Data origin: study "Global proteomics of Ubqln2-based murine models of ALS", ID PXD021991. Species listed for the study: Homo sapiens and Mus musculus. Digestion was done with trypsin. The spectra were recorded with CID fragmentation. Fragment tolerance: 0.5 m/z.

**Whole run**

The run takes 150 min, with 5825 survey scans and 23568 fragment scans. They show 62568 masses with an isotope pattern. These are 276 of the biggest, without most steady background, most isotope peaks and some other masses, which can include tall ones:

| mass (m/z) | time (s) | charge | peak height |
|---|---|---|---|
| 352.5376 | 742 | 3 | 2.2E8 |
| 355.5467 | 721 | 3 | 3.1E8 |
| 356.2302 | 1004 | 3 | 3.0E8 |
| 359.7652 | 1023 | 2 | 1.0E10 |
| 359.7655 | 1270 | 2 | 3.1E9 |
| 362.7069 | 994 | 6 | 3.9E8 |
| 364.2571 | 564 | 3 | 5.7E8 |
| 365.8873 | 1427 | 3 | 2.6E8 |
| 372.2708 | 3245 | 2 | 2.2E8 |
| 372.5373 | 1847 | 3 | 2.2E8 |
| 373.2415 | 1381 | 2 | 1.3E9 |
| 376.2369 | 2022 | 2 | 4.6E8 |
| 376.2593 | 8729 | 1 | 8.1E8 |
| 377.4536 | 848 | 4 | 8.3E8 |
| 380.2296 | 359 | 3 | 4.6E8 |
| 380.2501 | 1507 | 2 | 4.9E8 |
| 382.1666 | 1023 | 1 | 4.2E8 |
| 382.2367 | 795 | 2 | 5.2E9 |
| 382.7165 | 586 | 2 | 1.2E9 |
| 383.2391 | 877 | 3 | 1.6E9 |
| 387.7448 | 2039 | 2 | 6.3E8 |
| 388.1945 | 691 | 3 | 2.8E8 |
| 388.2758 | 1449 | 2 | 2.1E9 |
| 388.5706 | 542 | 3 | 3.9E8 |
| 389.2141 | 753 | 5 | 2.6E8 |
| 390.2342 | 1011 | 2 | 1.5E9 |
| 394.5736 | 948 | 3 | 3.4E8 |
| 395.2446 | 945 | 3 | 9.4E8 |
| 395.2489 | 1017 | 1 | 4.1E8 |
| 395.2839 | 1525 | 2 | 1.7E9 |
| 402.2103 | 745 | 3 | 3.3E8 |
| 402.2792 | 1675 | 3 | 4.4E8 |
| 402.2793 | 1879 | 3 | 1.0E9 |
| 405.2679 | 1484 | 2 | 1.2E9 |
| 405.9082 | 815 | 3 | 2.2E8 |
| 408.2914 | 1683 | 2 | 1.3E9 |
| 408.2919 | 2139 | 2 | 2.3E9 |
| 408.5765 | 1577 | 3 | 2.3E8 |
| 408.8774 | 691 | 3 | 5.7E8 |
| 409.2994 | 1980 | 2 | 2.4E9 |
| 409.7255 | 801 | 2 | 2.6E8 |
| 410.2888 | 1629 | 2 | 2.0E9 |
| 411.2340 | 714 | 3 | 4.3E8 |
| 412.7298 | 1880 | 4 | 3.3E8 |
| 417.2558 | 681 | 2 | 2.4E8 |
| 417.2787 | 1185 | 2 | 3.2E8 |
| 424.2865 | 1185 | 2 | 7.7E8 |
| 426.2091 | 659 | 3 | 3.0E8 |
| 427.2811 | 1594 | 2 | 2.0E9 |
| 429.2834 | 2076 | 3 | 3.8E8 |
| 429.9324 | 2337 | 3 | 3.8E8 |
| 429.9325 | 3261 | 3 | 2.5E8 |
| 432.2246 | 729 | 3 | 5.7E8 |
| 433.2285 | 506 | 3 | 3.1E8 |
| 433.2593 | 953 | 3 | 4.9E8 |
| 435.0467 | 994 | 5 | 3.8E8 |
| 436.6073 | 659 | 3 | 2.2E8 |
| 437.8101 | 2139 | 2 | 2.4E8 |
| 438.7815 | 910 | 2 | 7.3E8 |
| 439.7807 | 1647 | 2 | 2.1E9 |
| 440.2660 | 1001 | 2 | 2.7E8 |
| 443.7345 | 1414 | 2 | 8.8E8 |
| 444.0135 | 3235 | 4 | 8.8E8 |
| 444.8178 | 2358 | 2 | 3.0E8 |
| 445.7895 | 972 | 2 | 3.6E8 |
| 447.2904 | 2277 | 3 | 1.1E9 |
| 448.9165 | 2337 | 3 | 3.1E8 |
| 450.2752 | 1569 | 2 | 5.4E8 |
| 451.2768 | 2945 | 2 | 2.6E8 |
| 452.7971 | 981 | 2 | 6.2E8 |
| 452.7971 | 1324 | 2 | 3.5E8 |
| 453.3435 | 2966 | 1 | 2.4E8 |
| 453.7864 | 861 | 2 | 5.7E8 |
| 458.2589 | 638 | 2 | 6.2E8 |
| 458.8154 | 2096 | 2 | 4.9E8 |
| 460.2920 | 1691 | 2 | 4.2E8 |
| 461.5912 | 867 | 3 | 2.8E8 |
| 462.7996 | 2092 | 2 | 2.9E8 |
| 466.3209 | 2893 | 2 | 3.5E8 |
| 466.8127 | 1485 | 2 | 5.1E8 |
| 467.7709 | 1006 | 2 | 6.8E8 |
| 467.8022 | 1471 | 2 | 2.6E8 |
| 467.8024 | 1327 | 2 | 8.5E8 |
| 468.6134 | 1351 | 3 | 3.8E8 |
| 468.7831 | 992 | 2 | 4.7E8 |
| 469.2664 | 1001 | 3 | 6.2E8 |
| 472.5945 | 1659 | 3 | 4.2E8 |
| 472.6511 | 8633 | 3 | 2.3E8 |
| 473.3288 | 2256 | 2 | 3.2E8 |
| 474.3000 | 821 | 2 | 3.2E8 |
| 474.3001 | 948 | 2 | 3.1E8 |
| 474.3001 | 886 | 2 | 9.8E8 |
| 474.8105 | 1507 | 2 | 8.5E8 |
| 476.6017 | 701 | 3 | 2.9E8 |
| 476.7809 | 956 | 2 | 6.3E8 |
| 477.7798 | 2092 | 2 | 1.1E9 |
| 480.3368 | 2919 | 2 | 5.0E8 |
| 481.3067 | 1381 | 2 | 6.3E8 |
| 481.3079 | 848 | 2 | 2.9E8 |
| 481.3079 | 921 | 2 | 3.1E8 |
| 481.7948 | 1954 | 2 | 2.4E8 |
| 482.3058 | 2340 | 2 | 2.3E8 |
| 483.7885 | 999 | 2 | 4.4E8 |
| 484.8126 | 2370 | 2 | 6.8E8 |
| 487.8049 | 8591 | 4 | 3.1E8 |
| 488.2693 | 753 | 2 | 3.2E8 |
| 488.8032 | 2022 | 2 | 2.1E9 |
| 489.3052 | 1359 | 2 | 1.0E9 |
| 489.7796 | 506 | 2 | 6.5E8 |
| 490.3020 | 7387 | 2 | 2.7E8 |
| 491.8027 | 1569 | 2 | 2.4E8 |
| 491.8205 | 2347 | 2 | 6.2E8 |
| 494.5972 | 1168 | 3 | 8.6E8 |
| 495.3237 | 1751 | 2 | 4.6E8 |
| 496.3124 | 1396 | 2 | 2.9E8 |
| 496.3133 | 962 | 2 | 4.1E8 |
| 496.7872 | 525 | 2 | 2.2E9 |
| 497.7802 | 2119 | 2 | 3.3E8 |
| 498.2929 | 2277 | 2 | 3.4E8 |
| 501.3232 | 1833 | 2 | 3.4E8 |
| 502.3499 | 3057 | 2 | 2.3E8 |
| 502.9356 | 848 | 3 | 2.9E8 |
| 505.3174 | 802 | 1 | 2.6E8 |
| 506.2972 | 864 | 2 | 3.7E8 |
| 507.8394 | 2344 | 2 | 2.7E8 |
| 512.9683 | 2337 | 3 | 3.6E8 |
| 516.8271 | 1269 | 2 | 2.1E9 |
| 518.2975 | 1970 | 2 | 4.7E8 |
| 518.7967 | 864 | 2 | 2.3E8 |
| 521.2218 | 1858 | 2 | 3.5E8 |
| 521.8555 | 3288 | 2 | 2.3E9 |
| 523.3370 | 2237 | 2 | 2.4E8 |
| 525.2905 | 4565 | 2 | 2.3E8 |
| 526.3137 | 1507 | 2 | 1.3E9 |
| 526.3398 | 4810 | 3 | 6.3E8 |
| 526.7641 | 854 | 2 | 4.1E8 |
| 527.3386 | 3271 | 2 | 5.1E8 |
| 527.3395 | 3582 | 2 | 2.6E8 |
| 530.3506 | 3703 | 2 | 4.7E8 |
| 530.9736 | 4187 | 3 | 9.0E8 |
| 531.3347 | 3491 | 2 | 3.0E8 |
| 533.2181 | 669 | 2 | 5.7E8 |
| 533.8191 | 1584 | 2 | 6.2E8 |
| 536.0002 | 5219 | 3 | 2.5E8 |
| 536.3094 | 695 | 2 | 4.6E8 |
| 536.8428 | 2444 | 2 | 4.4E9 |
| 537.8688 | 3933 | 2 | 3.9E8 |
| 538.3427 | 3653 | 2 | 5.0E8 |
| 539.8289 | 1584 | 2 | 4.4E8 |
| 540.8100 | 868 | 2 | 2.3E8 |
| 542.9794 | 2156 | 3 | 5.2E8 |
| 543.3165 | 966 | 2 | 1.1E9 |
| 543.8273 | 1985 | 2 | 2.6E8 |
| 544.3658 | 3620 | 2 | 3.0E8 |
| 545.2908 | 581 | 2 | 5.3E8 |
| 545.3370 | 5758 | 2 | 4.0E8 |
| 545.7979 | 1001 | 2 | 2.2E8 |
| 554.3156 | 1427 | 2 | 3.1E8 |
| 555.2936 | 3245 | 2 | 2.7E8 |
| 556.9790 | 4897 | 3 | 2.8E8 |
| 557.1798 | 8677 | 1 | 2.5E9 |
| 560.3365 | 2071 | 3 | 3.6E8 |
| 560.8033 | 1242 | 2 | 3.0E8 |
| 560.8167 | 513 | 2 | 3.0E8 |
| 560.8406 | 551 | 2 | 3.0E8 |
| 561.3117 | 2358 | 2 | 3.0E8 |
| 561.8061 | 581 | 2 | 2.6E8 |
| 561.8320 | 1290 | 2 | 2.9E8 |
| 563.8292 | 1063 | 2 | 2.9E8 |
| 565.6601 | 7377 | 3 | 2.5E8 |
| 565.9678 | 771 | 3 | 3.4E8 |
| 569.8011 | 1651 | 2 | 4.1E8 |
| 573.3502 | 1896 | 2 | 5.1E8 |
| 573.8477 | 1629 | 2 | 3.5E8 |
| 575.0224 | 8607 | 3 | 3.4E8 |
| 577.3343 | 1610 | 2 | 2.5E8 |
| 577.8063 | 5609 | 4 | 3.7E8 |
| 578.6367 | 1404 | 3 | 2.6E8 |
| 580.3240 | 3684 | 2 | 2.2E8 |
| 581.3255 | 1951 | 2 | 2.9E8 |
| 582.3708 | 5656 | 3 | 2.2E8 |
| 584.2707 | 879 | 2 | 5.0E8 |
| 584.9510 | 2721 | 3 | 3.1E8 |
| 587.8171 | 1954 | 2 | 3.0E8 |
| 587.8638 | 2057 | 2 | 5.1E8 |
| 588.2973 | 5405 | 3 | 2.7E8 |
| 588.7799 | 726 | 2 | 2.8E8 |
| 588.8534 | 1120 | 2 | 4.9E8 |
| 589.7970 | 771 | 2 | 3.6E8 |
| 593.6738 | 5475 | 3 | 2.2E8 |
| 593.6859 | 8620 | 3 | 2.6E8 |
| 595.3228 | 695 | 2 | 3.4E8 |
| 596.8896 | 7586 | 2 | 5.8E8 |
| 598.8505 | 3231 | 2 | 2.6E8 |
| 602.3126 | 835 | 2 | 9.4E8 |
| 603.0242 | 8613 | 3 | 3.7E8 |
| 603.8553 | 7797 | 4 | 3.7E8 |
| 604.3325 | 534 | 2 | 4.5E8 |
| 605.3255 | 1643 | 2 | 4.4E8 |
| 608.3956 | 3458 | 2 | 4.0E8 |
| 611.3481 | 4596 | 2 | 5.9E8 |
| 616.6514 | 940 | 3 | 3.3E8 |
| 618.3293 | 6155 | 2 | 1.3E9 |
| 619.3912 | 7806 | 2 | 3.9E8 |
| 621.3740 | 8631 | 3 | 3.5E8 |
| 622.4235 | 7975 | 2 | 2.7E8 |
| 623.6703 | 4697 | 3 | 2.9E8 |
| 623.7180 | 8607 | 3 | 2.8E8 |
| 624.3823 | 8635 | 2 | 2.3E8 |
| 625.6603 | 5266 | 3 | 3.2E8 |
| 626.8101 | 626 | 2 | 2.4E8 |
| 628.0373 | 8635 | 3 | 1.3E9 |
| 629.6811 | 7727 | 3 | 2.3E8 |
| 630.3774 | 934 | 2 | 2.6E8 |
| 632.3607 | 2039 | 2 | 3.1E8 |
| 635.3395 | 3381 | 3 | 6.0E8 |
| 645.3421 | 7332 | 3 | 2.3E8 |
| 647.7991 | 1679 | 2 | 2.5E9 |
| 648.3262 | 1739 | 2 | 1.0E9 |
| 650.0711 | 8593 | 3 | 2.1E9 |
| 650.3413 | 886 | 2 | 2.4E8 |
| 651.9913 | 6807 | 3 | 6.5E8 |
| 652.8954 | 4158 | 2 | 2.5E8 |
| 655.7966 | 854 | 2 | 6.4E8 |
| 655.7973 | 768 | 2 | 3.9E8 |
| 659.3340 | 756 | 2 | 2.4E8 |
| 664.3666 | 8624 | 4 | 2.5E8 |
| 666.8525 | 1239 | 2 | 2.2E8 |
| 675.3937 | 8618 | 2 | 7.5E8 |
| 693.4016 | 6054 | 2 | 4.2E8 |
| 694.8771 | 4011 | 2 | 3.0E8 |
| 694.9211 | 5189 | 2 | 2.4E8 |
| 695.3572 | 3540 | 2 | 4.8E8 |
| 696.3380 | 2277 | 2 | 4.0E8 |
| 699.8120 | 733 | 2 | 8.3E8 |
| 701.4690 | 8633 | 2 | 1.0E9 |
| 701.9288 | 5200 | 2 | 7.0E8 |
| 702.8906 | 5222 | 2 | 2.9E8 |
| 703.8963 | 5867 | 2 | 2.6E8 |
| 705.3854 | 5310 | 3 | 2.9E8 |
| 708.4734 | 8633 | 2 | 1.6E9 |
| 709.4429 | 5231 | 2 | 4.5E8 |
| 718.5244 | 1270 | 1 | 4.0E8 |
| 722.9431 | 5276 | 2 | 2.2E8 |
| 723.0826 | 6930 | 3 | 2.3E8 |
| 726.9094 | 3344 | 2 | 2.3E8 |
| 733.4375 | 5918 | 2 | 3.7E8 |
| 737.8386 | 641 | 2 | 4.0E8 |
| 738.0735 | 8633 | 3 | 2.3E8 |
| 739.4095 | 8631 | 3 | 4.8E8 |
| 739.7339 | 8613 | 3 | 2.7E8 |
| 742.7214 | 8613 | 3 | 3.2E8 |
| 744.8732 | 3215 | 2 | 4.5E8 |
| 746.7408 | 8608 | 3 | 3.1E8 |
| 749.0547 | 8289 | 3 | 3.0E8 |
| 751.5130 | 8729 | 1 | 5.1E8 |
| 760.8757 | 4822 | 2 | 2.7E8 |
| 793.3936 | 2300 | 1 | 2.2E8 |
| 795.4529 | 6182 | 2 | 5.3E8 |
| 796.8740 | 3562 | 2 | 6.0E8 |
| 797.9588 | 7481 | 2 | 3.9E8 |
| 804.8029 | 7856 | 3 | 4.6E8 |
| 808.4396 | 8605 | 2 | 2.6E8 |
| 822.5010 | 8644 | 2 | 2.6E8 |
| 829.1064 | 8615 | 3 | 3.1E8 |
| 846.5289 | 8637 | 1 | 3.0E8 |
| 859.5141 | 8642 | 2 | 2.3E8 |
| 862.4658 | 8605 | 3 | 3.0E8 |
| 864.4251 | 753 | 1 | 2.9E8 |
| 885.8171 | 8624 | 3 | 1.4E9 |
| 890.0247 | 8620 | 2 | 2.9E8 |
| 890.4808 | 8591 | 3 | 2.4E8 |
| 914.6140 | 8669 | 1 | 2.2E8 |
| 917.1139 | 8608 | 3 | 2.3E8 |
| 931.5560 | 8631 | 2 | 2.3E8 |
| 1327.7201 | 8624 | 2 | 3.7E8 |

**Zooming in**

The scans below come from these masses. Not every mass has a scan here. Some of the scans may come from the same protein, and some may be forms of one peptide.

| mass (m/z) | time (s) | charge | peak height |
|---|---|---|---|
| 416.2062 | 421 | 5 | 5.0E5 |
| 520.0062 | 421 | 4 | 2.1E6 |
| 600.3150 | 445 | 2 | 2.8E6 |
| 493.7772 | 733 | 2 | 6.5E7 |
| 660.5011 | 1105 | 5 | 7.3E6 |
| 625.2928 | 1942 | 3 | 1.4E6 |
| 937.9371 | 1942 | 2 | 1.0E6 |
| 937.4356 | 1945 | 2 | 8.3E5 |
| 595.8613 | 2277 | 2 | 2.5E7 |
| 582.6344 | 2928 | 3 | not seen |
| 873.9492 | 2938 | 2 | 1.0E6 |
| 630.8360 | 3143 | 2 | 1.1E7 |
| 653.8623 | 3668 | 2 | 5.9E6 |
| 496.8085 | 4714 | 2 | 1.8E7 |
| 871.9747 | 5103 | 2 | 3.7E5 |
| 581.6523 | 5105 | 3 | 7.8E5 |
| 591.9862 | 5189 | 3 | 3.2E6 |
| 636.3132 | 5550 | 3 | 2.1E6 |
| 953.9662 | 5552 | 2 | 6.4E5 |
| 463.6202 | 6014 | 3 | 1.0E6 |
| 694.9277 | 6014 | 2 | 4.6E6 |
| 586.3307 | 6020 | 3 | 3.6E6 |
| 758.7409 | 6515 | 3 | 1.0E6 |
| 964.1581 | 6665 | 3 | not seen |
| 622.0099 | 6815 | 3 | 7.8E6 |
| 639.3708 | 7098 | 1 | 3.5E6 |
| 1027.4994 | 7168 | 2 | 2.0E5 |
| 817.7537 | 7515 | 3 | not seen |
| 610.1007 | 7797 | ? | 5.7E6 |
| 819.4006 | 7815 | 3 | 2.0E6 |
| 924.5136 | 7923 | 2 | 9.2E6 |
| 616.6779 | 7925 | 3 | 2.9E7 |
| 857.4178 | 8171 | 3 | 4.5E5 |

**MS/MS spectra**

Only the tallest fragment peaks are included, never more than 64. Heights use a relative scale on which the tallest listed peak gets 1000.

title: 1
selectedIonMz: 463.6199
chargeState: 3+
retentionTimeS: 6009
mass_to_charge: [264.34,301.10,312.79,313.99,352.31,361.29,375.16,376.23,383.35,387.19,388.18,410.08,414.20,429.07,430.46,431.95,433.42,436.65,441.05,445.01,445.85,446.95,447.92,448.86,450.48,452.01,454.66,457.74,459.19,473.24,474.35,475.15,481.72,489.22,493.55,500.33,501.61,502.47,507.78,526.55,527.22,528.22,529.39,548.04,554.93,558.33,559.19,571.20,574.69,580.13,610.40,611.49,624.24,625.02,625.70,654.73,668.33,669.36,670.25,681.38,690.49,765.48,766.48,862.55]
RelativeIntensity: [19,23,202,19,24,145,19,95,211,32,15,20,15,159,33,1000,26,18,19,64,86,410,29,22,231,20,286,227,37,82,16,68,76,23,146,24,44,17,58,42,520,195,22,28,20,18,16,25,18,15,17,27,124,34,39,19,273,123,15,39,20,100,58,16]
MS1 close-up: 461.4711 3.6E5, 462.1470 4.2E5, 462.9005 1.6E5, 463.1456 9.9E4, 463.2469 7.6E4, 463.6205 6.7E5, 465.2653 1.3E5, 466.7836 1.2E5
Marked peaks:
387.19  y3
500.33  y4
571.20  y5
668.33  y6
765.48  y7
383.35  y7(2+)
431.95  y8(2+)
301.10  b1
527.22  b3
624.24  b4
312.79  b4(2+)
361.29  b5(2+)
457.74  prec-H2O(3+)
528.22  b3 M+1
669.36  y6 M+1
766.48  y7 M+1
Best hit: [TMT6plex]-APEPPPALIVR 0.99

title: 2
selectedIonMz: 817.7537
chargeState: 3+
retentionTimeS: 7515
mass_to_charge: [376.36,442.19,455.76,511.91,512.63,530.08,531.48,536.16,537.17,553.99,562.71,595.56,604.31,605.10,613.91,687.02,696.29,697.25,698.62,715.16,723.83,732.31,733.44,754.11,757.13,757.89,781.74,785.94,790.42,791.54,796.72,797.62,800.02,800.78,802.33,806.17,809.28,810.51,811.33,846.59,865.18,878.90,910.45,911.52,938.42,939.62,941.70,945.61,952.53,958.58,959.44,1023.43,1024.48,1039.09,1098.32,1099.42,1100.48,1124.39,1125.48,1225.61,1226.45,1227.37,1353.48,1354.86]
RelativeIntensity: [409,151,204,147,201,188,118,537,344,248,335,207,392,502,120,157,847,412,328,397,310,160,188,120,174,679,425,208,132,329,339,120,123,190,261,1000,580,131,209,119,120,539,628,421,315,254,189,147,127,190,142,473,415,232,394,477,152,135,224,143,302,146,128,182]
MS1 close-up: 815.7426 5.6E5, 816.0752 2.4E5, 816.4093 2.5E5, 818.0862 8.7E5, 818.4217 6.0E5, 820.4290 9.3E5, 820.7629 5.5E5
Marked peaks:
376.36  y1
536.16  y2
696.29  y3
809.28  y4
938.42  y5
1098.32  y6
1226.45  y7
715.16  y9(2+)
530.08  b3
811.33  b6
910.45  b7
1023.43  b8
512.63  b8(2+)
1124.39  b9
562.71  b9(2+)
1225.61  b10
757.89  b12(2+)
878.90  b14(2+)
958.58  b15(2+)
952.53  y14-H2O(2+)
442.19  b2-NH3
553.99  b9-H2O(2+)
604.31  b10-H2O(2+)
697.25  y3 M+1
911.52  b7 M+1
1227.37  y7 M+1
Best hit: [TMT6plex]-NDAPALVITTQC[Carbamidomethyl]EIC[Carbamidomethyl]C[Carbamidomethyl]K[TMT6plex] 0.99

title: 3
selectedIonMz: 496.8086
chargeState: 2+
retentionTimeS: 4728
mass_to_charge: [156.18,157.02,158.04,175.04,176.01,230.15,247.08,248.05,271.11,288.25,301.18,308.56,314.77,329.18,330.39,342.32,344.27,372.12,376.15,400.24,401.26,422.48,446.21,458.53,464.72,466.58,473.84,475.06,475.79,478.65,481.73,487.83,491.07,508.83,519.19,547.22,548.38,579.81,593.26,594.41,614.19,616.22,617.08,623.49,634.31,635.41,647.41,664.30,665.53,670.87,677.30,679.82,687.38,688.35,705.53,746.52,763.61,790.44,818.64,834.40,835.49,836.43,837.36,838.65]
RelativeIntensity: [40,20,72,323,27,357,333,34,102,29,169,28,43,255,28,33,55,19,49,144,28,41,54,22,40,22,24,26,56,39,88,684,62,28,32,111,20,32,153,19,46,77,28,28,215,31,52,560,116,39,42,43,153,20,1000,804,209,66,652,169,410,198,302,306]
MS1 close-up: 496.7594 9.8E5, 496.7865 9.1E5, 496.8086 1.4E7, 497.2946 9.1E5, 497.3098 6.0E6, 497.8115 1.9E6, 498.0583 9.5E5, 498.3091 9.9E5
Marked peaks:
175.04  y1
446.21  y4
593.26  y5
664.30  y6
329.18  b1
400.24  b2
547.22  b3
634.31  b4
158.04  y1-NH3
271.11  y2-NH3
616.22  b4-H2O
687.38  b5-H2O
301.18  a1
519.19  a3
790.44  a6
487.83  prec-H2O(2+)
401.26  b2 M+1
548.38  b3 M+1
594.41  y5 M+1
617.08  b4-H2O M+1
635.41  b4 M+1
688.35  b5-H2O M+1
Best hit: [TMT6plex]-VAFSAIR 0.85 / [TMT6plex]-VAFSALR 0.15
The sequence fits with Ile and with Leu.

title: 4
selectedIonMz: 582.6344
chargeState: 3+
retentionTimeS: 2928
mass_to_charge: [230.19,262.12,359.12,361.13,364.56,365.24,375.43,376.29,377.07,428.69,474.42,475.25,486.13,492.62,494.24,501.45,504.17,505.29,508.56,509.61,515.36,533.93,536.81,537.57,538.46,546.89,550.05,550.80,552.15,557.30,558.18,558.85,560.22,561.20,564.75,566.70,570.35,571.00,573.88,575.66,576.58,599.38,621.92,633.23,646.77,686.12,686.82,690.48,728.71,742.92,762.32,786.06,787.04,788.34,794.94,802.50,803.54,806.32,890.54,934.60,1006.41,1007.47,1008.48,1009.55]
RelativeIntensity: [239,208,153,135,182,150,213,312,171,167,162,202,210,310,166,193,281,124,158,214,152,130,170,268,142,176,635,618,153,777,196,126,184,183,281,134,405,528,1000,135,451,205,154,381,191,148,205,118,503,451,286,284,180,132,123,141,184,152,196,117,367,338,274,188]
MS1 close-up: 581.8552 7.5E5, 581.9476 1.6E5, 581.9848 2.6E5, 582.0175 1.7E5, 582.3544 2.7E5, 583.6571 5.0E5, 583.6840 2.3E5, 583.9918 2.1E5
Marked peaks:
262.12  y2
504.17  y4
633.23  y5
762.32  y6
890.54  y7
509.61  y8(2+)
599.38  b3
492.62  b6(2+)
557.30  b7(2+)
742.92  b10(2+)
621.92  b8(2+) or y10-H2O(2+)
576.58  prec-H2O(3+)
505.29  y4 M+1
Best hit: [TMT6plex]-QQLEQQEEELSR 0.99

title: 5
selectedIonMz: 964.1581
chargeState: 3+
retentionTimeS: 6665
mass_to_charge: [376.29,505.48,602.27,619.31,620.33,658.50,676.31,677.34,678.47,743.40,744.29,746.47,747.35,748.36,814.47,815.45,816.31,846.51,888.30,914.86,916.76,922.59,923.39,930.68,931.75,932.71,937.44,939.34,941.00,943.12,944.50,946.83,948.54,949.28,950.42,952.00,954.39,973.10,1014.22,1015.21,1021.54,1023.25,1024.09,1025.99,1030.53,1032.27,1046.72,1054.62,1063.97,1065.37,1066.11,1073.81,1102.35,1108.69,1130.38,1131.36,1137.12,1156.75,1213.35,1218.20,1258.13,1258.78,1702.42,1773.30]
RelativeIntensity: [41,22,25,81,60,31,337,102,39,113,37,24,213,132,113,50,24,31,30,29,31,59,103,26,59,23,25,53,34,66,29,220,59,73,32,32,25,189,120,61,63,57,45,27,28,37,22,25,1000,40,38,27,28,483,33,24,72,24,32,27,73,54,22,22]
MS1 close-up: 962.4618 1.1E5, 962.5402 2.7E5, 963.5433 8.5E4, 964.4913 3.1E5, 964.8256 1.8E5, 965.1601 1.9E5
Marked peaks:
619.31  y3
676.31  y4
747.35  y5
846.51  y6
946.83  y16(2+)
743.40  b5
814.47  b6
923.39  b16(2+)
1258.13  b23(2+)
1014.22  b18-H2O(2+)
1063.97  b19-H2O(2+)
677.34  y4 M+1
744.29  b5 M+1
748.36  y5 M+1
815.45  b6 M+1
Best hit: [TMT6plex]-SSPEIAPSDVTDESEAVTVAGNEK[TMT6plex] 0.90

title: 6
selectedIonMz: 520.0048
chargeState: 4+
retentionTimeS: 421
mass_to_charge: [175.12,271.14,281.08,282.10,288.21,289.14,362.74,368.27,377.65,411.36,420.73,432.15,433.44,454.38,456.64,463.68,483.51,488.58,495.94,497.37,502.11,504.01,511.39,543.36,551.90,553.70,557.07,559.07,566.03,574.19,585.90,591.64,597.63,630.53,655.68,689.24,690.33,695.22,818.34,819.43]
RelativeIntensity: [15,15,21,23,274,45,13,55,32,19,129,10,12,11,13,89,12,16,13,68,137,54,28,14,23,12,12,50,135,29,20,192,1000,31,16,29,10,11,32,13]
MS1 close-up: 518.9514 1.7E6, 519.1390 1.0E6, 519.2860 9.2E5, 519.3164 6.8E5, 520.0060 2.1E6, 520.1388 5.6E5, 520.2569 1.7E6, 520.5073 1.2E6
Marked peaks:
288.21  y2
574.19  y5
689.24  y6
818.34  y7
497.37  b6(2+)
566.03  b7(2+)
377.65  b7(3+)
630.53  b8(2+)
420.73  b8(3+)
463.68  b9(3+)
502.11  b10(3+)
597.63  b13(3+)
591.64  b13-H2O(3+) or b13-NH3(3+)
690.33  y6 M+1
819.43  y7 M+1
Best hit: [TMT6plex]-RHEVNQHEEDGNDLR 0.99

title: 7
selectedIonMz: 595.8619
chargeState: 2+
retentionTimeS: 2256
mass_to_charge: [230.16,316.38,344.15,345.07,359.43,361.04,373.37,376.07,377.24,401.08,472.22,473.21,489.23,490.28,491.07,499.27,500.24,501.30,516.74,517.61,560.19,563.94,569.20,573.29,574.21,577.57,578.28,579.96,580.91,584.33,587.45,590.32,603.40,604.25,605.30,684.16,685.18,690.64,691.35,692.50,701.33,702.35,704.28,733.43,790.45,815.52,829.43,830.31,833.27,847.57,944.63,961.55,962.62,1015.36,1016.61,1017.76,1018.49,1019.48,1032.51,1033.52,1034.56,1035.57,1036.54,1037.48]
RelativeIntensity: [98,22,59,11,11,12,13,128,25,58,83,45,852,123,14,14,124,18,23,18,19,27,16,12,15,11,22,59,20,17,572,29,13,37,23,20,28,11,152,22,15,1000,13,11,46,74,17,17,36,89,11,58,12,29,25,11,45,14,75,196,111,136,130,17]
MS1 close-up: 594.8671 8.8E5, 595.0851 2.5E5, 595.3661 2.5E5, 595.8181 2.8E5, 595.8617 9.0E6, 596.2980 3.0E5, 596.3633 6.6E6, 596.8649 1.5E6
Marked peaks:
376.07  y1
489.23  y2
604.25  y3
691.35  y4
790.45  y5
847.57  y6
344.15  b1
401.08  b2
500.24  b3
702.35  b5
815.52  b6
685.18  b5-NH3
472.22  a3
377.24  y1 M+1
490.28  y2 M+1
501.30  b3 M+1
692.50  y4 M+1
Best hit: [TMT6plex]-NGVSDIK[TMT6plex] 0.99

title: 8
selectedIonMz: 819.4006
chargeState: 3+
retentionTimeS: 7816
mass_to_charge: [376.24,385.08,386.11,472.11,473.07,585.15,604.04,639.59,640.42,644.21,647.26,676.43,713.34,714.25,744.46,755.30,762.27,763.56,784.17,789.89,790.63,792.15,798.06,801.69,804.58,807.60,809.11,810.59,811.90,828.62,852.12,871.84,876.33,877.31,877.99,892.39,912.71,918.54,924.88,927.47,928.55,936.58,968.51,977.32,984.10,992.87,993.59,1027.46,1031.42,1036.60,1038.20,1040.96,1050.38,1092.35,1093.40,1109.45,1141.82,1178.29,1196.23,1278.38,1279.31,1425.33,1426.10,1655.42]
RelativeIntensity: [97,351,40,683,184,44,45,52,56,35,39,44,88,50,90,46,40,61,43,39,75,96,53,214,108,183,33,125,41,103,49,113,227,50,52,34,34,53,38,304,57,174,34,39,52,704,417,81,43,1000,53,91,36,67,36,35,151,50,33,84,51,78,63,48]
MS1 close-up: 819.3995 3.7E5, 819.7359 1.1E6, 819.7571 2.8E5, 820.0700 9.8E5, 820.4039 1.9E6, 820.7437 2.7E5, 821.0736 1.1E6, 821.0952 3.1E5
Marked peaks:
385.08  y3
472.11  y4
585.15  y5
1031.42  y9
790.63  y14(2+)
876.33  b6
1092.35  b8
1278.38  b10
639.59  b10(2+)
713.34  b11(2+)
828.62  b13(2+)
871.84  b14(2+)
936.58  b15(2+)
992.87  b16(2+)
1036.60  b17(2+)
1141.82  b19(2+)
784.17  y7-NH3
927.47  b15-H2O(2+)
1027.46  b17-H2O(2+)
386.11  y3 M+1
473.07  y4 M+1
877.31  b6 M+1
1093.40  b8 M+1
1279.31  b10 M+1
Best hit: [TMT6plex]-STEESLSEDAFTESELSPIR 0.99

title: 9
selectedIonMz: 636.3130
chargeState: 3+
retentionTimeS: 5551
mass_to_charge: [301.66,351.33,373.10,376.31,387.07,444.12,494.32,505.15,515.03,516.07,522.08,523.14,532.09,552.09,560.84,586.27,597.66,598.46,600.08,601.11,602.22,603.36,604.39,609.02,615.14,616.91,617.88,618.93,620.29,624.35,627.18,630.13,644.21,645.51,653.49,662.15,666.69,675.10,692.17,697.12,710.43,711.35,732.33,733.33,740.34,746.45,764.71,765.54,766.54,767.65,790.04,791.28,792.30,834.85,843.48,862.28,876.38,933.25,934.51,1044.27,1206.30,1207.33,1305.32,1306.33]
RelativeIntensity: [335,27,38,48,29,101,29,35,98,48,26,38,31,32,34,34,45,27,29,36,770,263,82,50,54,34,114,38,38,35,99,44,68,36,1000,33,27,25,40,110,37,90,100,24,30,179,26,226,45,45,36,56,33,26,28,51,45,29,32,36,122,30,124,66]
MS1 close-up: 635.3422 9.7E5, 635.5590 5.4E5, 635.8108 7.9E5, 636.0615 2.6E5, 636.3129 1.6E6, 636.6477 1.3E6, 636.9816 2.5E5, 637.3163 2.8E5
Marked peaks:
376.31  y1
505.15  y2
602.22  y3
697.12  y10(2+)
732.33  y11(2+)
373.10  b4
444.12  b5
515.03  b6
522.08  b11(2+)
1206.30  b12
1305.32  b13
653.49  b13(2+)
301.66  y3(2+) or b3
603.36  y3 M+1
1207.33  b12 M+1
1306.33  b13 M+1
Best hit: [Acetyl]-SGDAAAEQAAEYVPEK[TMT6plex] 0.99

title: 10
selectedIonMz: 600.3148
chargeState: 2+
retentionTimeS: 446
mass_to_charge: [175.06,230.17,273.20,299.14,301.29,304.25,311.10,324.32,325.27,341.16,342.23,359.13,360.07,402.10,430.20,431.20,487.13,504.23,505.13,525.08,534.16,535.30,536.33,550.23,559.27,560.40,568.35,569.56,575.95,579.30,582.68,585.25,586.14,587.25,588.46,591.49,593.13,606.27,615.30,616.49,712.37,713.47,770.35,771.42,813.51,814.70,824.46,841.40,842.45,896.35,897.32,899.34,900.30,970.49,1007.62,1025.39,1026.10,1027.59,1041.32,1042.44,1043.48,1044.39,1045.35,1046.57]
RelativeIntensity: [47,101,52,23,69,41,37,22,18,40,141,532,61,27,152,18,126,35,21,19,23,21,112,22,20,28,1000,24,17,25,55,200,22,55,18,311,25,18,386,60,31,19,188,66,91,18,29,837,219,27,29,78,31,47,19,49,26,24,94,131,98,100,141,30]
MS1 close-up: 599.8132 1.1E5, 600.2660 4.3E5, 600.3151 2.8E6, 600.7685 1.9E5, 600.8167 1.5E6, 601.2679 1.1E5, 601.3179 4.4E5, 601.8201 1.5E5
Marked peaks:
175.06  y1
359.13  y3
585.25  y5
770.35  y7
899.34  y8
301.29  b1
430.20  b2
487.13  b3
615.30  b4
712.37  b5
841.40  b6
1025.39  b8
341.16  y3-H2O
342.23  y3-NH3
824.46  b6-NH3
273.20  a1
587.25  a4
591.49  prec-H2O(2+)
360.07  y3 M+1
431.20  b2 M+1
586.14  y5 M+1
616.49  b4 M+1
771.42  y7 M+1
842.45  b6 M+1
900.30  y8 M+1
Best hit: [TMT6plex]-AEGQPEPSR 0.99

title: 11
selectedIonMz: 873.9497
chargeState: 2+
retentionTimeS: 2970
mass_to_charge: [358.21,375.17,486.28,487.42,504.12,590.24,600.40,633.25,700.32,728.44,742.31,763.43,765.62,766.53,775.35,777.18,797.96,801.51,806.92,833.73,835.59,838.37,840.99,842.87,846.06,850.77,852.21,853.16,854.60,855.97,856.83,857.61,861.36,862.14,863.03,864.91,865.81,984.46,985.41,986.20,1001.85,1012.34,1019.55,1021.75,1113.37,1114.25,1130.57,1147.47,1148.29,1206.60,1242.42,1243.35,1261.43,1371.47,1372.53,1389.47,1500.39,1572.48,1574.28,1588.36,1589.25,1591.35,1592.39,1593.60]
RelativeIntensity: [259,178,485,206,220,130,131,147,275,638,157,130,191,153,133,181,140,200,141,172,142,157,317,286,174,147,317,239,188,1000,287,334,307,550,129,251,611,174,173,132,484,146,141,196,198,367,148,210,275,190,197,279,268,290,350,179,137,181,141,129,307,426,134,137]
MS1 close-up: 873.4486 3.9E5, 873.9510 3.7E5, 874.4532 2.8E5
Marked peaks:
375.17  y3
504.12  y4
633.25  y5
1147.47  y9
358.21  b1
486.28  b2
728.44  b4
984.46  b6
1113.37  b7
1130.57  y9-NH3
838.37  b5-H2O
700.32  a4
487.42  b2 M+1
Best hit: [TMT6plex]-QQLEQQEEELSR isolated at M+1 0.98

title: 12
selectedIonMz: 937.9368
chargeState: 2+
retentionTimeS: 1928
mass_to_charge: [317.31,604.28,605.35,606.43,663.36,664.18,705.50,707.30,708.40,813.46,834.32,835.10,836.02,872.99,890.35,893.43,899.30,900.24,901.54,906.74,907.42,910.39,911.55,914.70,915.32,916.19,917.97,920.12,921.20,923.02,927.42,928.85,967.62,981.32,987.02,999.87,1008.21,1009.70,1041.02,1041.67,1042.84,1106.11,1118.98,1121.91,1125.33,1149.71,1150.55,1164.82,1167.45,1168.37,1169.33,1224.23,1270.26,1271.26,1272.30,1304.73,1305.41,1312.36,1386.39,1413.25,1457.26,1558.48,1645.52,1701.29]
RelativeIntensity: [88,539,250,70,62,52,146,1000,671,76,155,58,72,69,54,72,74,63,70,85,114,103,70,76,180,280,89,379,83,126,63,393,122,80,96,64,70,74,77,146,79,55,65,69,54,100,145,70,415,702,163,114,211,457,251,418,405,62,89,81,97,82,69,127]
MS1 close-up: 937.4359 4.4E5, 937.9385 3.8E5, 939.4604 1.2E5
Marked peaks:
707.30  y7
893.43  y9
1270.26  y12
317.31  b1
604.28  b4
705.50  b5
834.32  b6
981.32  b7
1167.45  b9
605.35  b4 M+1
Best hit: [TMT6plex]-STADTEFADGSTTGER isolated at M+1 0.85

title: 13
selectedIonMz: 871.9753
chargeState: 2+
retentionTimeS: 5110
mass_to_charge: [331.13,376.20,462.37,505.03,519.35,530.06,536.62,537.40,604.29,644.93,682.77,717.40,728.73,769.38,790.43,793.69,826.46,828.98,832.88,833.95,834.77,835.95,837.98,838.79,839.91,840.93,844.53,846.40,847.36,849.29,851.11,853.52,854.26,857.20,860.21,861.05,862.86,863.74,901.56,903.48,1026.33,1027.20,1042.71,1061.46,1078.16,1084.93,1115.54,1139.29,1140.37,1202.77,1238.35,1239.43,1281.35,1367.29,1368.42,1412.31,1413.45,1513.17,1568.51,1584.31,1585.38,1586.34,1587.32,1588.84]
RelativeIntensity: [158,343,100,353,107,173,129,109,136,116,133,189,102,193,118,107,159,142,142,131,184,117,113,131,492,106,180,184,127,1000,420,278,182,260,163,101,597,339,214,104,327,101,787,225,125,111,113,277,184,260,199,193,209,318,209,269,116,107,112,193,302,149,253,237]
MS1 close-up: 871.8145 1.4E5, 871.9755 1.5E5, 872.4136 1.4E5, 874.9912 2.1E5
Marked peaks:
376.20  y1
505.03  y2
604.29  y3
717.40  y4
846.40  y5
1061.46  y7
1281.35  y9
1412.31  y10
331.13  b1
1026.33  b7
1139.29  b8
1238.35  b9
1367.29  b10
862.86  prec-H2O(2+)
847.36  y5 M+1
1027.20  b7 M+1
1140.37  b8 M+1
1239.43  b9 M+1
1368.42  b10 M+1
1413.45  y10 M+1
Best hit: [TMT6plex]-TMGYSQEIVEK[TMT6plex] 0.99

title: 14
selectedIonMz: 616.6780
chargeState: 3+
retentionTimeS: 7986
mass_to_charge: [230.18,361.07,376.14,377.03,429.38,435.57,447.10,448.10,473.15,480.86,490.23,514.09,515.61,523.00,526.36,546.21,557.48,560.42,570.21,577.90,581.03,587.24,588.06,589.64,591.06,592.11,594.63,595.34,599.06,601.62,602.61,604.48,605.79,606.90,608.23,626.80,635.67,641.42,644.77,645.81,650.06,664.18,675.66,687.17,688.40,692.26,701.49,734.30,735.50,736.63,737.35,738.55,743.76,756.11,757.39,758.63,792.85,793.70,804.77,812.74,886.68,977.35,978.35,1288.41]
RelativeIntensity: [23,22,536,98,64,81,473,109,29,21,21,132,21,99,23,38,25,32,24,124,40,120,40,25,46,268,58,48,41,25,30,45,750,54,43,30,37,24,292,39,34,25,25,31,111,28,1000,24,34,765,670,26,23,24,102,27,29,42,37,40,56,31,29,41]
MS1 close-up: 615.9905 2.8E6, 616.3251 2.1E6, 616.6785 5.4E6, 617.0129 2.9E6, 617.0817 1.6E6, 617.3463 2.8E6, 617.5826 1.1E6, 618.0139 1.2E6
Marked peaks:
376.14  y1
447.10  y2
560.42  y3
546.21  y8(2+)
361.07  b1
757.39  b5
523.00  b8(2+)
587.24  b9(2+)
644.77  b10(2+)
701.49  b11(2+)
736.63  b12(2+)
377.03  y1 M+1
448.10  y2 M+1
Best hit: [TMT6plex]-MVSPIESAEDLAK[TMT6plex] 0.99

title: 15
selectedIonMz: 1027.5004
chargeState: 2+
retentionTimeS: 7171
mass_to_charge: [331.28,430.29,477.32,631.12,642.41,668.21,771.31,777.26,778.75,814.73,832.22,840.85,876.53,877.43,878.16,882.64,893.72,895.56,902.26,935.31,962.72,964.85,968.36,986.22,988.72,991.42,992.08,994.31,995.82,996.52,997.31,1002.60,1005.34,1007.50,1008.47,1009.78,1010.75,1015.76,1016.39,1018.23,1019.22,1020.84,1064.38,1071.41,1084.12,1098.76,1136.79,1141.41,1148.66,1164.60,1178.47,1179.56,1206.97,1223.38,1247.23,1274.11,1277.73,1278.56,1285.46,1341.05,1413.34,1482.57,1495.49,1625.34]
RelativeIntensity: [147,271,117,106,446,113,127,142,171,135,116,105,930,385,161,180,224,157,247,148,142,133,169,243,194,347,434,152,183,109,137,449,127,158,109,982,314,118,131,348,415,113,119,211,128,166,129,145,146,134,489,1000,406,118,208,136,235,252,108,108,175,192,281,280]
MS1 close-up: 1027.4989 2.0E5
Marked peaks:
777.26  y7
876.53  y8
991.42  y9
430.29  b2
642.41  b4
771.31  b5
1178.47  b8
1277.73  b9
331.28  a1
1018.23  prec-H2O(2+)
877.43  y8 M+1
Best hit: [TMT6plex]-EAPDEYEDVGFIGEVR 0.90

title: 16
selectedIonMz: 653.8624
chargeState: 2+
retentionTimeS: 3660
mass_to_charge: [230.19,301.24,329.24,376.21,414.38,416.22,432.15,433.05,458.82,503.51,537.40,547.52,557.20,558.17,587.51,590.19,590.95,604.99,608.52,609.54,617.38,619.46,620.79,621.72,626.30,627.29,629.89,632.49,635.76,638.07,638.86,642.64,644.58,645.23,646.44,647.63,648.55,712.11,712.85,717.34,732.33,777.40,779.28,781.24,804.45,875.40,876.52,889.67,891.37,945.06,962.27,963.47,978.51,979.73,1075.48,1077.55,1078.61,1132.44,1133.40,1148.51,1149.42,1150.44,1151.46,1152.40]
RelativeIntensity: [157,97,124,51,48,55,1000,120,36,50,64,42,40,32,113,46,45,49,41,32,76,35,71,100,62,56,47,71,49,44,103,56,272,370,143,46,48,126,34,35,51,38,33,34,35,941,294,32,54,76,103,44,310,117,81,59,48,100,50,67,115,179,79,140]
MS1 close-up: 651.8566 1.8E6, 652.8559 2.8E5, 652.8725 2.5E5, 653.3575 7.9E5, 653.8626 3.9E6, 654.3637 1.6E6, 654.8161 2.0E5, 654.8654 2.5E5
Marked peaks:
432.15  y4
717.34  y7
804.45  y8
891.37  y9
978.51  y10
329.24  b1
416.22  b2
590.19  b4
875.40  b7
962.27  b8
1075.48  b9
1132.44  b10
301.24  a1
732.33  a6
645.23  prec-H2O(2+)
433.05  y4 M+1
876.52  b7 M+1
963.47  b8 M+1
1133.40  b10 M+1
Best hit: [TMT6plex]-VSSSGLDSLGR 0.99

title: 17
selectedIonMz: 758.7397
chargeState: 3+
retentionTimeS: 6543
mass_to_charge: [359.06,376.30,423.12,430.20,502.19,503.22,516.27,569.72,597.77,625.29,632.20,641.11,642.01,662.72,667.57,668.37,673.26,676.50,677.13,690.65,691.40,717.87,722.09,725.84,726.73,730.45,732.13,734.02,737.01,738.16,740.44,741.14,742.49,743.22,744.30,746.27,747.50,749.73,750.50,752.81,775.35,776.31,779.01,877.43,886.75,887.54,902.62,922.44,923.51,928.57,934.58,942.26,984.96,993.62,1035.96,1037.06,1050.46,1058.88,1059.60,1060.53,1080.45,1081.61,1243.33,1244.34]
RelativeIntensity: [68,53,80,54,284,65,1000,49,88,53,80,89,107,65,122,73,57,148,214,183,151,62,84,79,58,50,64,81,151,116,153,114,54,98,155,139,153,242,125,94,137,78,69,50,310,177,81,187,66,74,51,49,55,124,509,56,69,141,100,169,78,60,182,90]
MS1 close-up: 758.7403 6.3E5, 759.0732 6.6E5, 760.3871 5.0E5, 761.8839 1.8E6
Marked peaks:
502.19  y4
775.35  y7
922.44  y8
1080.45  y10
423.12  b3(2+)
516.27  b5(2+)
597.77  b6(2+)
677.13  b8(2+)
779.01  b10(2+)
886.75  b12(2+)
1050.46  b15(2+)
928.57  b13-H2O(2+)
984.96  b14-H2O(2+)
752.81  prec-H2O(3+)
503.22  y4 M+1
776.31  y7 M+1
923.51  y8 M+1
1081.61  y10 M+1
Best hit: [TMT6plex]-K[TMT6plex]EEADYSAFGTDTLIR 0.99

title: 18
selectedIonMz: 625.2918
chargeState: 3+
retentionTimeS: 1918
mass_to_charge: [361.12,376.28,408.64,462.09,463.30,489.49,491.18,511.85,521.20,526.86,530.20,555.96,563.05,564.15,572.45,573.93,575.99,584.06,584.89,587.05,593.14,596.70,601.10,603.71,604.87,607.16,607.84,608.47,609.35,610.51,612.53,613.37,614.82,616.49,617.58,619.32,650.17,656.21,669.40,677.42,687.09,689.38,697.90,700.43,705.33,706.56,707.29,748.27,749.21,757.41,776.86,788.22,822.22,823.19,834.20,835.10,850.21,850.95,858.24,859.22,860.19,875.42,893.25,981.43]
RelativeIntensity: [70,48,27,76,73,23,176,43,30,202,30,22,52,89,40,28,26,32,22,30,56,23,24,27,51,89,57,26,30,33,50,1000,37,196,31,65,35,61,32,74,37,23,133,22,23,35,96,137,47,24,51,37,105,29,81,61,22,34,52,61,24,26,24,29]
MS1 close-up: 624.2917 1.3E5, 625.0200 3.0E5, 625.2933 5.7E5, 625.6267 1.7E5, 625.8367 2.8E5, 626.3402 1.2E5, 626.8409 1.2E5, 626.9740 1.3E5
Marked peaks:
361.12  y3
462.09  y4
650.17  y6
707.29  y7
822.22  y8
893.25  y9
705.33  b5
834.20  b6
981.43  b7
491.18  b7(2+)
526.86  b8(2+)
697.90  b12-H2O(2+)
748.27  b13-H2O(2+)
823.19  y8 M+1
Best hit: [TMT6plex]-STADTEFADGSTTGER 0.99

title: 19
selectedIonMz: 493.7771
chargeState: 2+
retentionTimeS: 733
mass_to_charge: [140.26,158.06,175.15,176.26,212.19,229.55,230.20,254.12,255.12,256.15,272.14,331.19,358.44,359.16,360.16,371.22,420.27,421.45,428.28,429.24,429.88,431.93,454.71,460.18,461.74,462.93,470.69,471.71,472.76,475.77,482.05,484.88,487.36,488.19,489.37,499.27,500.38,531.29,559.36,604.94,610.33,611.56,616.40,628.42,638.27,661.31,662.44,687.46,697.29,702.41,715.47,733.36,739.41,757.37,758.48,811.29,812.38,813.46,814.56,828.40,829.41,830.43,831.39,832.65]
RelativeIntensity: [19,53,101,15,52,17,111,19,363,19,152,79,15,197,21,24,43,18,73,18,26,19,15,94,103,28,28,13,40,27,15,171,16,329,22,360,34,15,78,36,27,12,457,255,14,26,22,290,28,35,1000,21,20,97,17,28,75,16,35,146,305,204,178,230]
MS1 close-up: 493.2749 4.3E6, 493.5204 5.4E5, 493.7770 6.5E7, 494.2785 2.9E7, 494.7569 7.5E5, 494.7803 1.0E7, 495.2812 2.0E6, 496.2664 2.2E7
Marked peaks:
175.15  y1
272.14  y2
371.22  y3
428.28  y4
499.27  y5
628.42  y6
359.16  b1
488.19  b2
559.36  b3
616.40  b4
715.47  b5
812.38  b6
158.06  y1-NH3
255.12  y2-NH3
610.33  y6-H2O
697.29  b5-H2O
331.19  a1
460.18  a2
687.46  a5
484.88  prec-H2O(2+)
360.16  b1 M+1
429.24  y4 M+1
489.37  b2 M+1
500.38  y5 M+1
813.46  b6 M+1
Best hit: [TMT6plex]-EEAGVPR 0.99

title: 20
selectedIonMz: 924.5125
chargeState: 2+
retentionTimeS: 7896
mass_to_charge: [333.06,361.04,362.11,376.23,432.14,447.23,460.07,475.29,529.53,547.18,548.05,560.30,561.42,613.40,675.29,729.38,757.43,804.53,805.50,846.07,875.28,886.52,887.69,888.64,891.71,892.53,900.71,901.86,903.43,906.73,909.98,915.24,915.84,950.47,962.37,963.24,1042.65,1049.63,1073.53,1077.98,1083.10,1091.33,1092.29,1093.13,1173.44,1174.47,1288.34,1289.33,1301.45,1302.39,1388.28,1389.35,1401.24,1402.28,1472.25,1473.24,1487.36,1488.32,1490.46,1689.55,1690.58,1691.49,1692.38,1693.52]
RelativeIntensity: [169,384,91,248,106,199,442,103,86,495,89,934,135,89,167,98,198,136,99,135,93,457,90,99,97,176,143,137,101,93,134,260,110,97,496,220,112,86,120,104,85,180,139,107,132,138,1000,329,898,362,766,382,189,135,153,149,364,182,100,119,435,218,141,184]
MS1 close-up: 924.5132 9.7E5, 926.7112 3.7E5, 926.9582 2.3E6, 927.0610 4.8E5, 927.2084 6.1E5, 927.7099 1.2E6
The same neutral mass as scan 14, in a different charge state, but 2 min earlier. Shared peaks include scan 14's b1, b5, y1, y2 and y3.
Marked peaks:
376.23  y1
447.23  y2
560.30  y3
675.29  y4
804.53  y5
875.28  y6
962.37  y7
1091.33  y8
1301.45  y10
1388.28  y11
1487.36  y12
361.04  b1
460.07  b2
547.18  b3
757.43  b5
886.52  b6
1173.44  b9
1288.34  b10
333.06  a1
432.14  a2
729.38  a5
915.24  prec-H2O(2+)
362.11  b1 M+1
548.05  b3 M+1
561.42  y3 M+1
887.69  b6 M+1
963.24  y7 M+1
1092.29  y8 M+1
1289.33  b10 M+1
1302.39  y10 M+1
1389.35  y11 M+1
1488.32  y12 M+1
Best hit: [TMT6plex]-MVSPIESAEDLAK[TMT6plex] 0.99

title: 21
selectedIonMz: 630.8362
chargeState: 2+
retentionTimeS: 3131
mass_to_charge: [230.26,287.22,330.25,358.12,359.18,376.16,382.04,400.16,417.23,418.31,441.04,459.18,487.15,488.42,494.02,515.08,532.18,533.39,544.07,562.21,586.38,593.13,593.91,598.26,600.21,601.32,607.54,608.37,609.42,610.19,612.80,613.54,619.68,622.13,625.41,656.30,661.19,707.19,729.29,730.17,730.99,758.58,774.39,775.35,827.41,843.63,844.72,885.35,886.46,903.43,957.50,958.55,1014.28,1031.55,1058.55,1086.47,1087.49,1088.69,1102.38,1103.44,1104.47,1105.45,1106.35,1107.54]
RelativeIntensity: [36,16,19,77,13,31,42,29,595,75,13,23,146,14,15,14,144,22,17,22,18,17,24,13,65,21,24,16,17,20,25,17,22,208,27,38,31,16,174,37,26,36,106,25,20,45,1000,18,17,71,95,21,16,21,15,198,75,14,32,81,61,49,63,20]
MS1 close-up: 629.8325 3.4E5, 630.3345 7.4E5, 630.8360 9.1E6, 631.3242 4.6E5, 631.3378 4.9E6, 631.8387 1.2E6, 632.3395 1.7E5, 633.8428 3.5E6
Marked peaks:
417.23  y3
532.18  y4
661.19  y5
774.39  y6
903.43  y7
358.12  b1
487.15  b2
600.21  b3
729.29  b4
957.50  b6
1086.47  b7
400.16  y3-NH3
827.41  b5-NH3
459.18  a2
359.18  b1 M+1
418.31  y3 M+1
601.32  b3 M+1
730.17  b4 M+1
775.35  y6 M+1
958.55  b6 M+1
1087.49  b7 M+1
Best hit: [TMT6plex]-QELEDLER 0.99

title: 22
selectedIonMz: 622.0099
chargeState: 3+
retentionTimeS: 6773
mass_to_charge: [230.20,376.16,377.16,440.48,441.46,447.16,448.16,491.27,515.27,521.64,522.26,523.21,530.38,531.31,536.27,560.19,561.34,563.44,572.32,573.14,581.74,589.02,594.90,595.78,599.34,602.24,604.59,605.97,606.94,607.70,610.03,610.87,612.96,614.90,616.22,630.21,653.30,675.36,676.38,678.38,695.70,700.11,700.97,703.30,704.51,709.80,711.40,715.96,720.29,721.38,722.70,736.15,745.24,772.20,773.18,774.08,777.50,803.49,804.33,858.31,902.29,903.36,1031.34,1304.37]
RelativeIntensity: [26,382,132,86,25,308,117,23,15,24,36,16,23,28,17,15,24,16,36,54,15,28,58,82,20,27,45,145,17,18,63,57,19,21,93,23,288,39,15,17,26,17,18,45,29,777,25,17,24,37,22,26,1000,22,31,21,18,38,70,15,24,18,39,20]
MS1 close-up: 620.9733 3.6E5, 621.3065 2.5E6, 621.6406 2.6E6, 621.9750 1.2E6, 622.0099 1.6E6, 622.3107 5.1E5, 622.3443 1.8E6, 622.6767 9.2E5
Against scan 14, this peptide measures about 16.00 Da heavier. Recurring here: scan 14's y1 and y2. Moved by the same mass, divided by the ion's charge: scan 14's b11(2+) to 709.80.
Marked peaks:
376.16  y1
447.16  y2
675.36  y4
804.33  y5
902.29  b6
595.78  b9(2+)
1304.37  b10
653.30  b10(2+)
709.80  b11(2+)
745.24  b12(2+)
521.64  b8-H2O(2+)
616.22  prec-H2O(3+)
676.38  y4 M+1
Best hit: [TMT6plex]-M[Oxidation]VSPIESAEDLAK[TMT6plex] 0.99

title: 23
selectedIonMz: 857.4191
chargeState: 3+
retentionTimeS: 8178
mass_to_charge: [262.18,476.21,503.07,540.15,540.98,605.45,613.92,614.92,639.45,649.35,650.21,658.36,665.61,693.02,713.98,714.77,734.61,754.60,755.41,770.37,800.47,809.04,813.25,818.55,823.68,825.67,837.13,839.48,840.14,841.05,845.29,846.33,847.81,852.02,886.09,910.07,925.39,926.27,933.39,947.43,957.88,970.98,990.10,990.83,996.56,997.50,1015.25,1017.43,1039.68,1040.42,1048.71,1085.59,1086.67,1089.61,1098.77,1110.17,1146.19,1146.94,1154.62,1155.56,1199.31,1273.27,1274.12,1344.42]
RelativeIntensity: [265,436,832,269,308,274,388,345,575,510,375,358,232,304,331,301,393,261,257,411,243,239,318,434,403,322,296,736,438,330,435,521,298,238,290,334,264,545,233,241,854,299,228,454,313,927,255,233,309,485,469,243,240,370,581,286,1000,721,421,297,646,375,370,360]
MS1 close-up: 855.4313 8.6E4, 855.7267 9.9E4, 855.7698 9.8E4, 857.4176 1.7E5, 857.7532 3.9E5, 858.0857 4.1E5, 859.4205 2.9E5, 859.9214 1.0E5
Marked peaks:
262.18  y2
476.21  y4
639.45  y5
770.37  y6
1085.59  y9
1344.42  y12
823.68  y15(2+)
852.02  y16(2+)
503.07  b3
925.39  b9
613.92  b12(2+)
649.35  b13(2+)
693.02  b14(2+)
1098.77  b21(2+)
1089.61  b21-H2O(2+)
1146.19  b22-H2O(2+)
Best hit: [TMT6plex]-DASPGGPGGPGFASTDISMYTLSR 0.99

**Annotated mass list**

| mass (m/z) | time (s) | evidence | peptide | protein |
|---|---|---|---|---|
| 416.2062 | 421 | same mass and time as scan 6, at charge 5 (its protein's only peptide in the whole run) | [TMT6plex]-RHEVNQHEEDGNDLR | Custos (rests on one peptide) |
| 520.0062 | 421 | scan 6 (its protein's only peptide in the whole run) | [TMT6plex]-RHEVNQHEEDGNDLR | Custos (rests on one peptide) |
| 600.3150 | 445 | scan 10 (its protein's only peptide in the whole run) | [TMT6plex]-AEGQPEPSR | Ptprn (rests on one peptide) |
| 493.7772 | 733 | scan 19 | [TMT6plex]-EEAGVPR | Ppfia3 |
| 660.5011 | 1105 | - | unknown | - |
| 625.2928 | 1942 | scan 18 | [TMT6plex]-STADTEFADGSTTGER | Ythdc2 |
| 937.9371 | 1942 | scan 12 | [TMT6plex]-STADTEFADGSTTGER isolated at M+1 | Ythdc2 |
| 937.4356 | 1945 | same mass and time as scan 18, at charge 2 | [TMT6plex]-STADTEFADGSTTGER | Ythdc2 |
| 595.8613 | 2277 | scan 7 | [TMT6plex]-NGVSDIK[TMT6plex] | Prkacb |
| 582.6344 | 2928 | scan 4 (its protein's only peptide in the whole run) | [TMT6plex]-QQLEQQEEELSR | Kifc2 (rests on one peptide) |
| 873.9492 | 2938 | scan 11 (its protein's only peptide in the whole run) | [TMT6plex]-QQLEQQEEELSR isolated at M+1 | Kifc2 (rests on one peptide) |
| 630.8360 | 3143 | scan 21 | [TMT6plex]-QELEDLER | Dkk3 |
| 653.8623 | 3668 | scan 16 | [TMT6plex]-VSSSGLDSLGR | Ppfia3 |
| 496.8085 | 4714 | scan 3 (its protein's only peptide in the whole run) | [TMT6plex]-VAFSAIR | Cbln1 (or a close relative) (rests on one peptide) |
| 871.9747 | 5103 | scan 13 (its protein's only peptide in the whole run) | [TMT6plex]-TMGYSQEIVEK[TMT6plex] | N4bp1 (rests on one peptide) |
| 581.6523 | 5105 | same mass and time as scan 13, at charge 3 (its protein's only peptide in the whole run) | [TMT6plex]-TMGYSQEIVEK[TMT6plex] | N4bp1 (rests on one peptide) |
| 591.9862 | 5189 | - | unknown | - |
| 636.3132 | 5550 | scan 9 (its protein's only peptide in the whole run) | [Acetyl]-SGDAAAEQAAEYVPEK[TMT6plex] | Cstf3 (rests on one peptide) |
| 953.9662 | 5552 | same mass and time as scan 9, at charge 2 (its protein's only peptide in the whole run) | [Acetyl]-SGDAAAEQAAEYVPEK[TMT6plex] | Cstf3 (rests on one peptide) |
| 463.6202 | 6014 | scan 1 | [TMT6plex]-APEPPPALIVR | Ythdc2 |
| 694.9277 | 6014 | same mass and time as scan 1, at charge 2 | [TMT6plex]-APEPPPALIVR | Ythdc2 |
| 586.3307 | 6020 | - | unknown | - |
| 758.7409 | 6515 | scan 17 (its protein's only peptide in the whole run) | [TMT6plex]-K[TMT6plex]EEADYSAFGTDTLIR | Pard6b (rests on one peptide) |
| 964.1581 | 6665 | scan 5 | [TMT6plex]-SSPEIAPSDVTDESEAVTVAGNEK[TMT6plex] | Eps15 |
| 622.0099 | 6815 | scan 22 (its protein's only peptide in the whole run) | [TMT6plex]-M[Oxidation]VSPIESAEDLAK[TMT6plex] | Gria1 (or a close relative) (rests on one peptide) |
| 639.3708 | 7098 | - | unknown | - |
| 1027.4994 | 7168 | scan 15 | [TMT6plex]-EAPDEYEDVGFIGEVR | Dkk3 |
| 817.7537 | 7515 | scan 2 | [TMT6plex]-NDAPALVITTQC[Carbamidomethyl]EIC[Carbamidomethyl]C[Carbamidomethyl]K[TMT6plex] | Vps13a |
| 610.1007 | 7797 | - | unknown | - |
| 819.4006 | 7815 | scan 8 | [TMT6plex]-STEESLSEDAFTESELSPIR | Oxr1 |
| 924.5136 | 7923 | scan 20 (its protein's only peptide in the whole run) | [TMT6plex]-MVSPIESAEDLAK[TMT6plex] | Gria1 (or a close relative) (rests on one peptide) |
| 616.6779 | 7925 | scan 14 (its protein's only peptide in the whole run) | [TMT6plex]-MVSPIESAEDLAK[TMT6plex] | Gria1 (or a close relative) (rests on one peptide) |
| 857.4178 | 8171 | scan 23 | [TMT6plex]-DASPGGPGGPGFASTDISMYTLSR | Cacng8 |

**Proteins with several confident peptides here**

- Scans 1, 12 and 18: 2 peptides of 3'-5' RNA helicase YTHDC2 (Ythdc2, B2RR83). These scans cover residues 812-822 and 1216-1231 of its 1445 residues.
- Scans 15 and 21: 2 peptides of Dickkopf-related protein 3 (Dkk3, Q9QUN9). These scans cover residues 303-326 of its 349 residues.
- Scans 16 and 19: 2 peptides of Liprin-alpha-3 (Ppfia3, P60469). These scans cover residues 638-648 and 698-704 of its 1194 residues.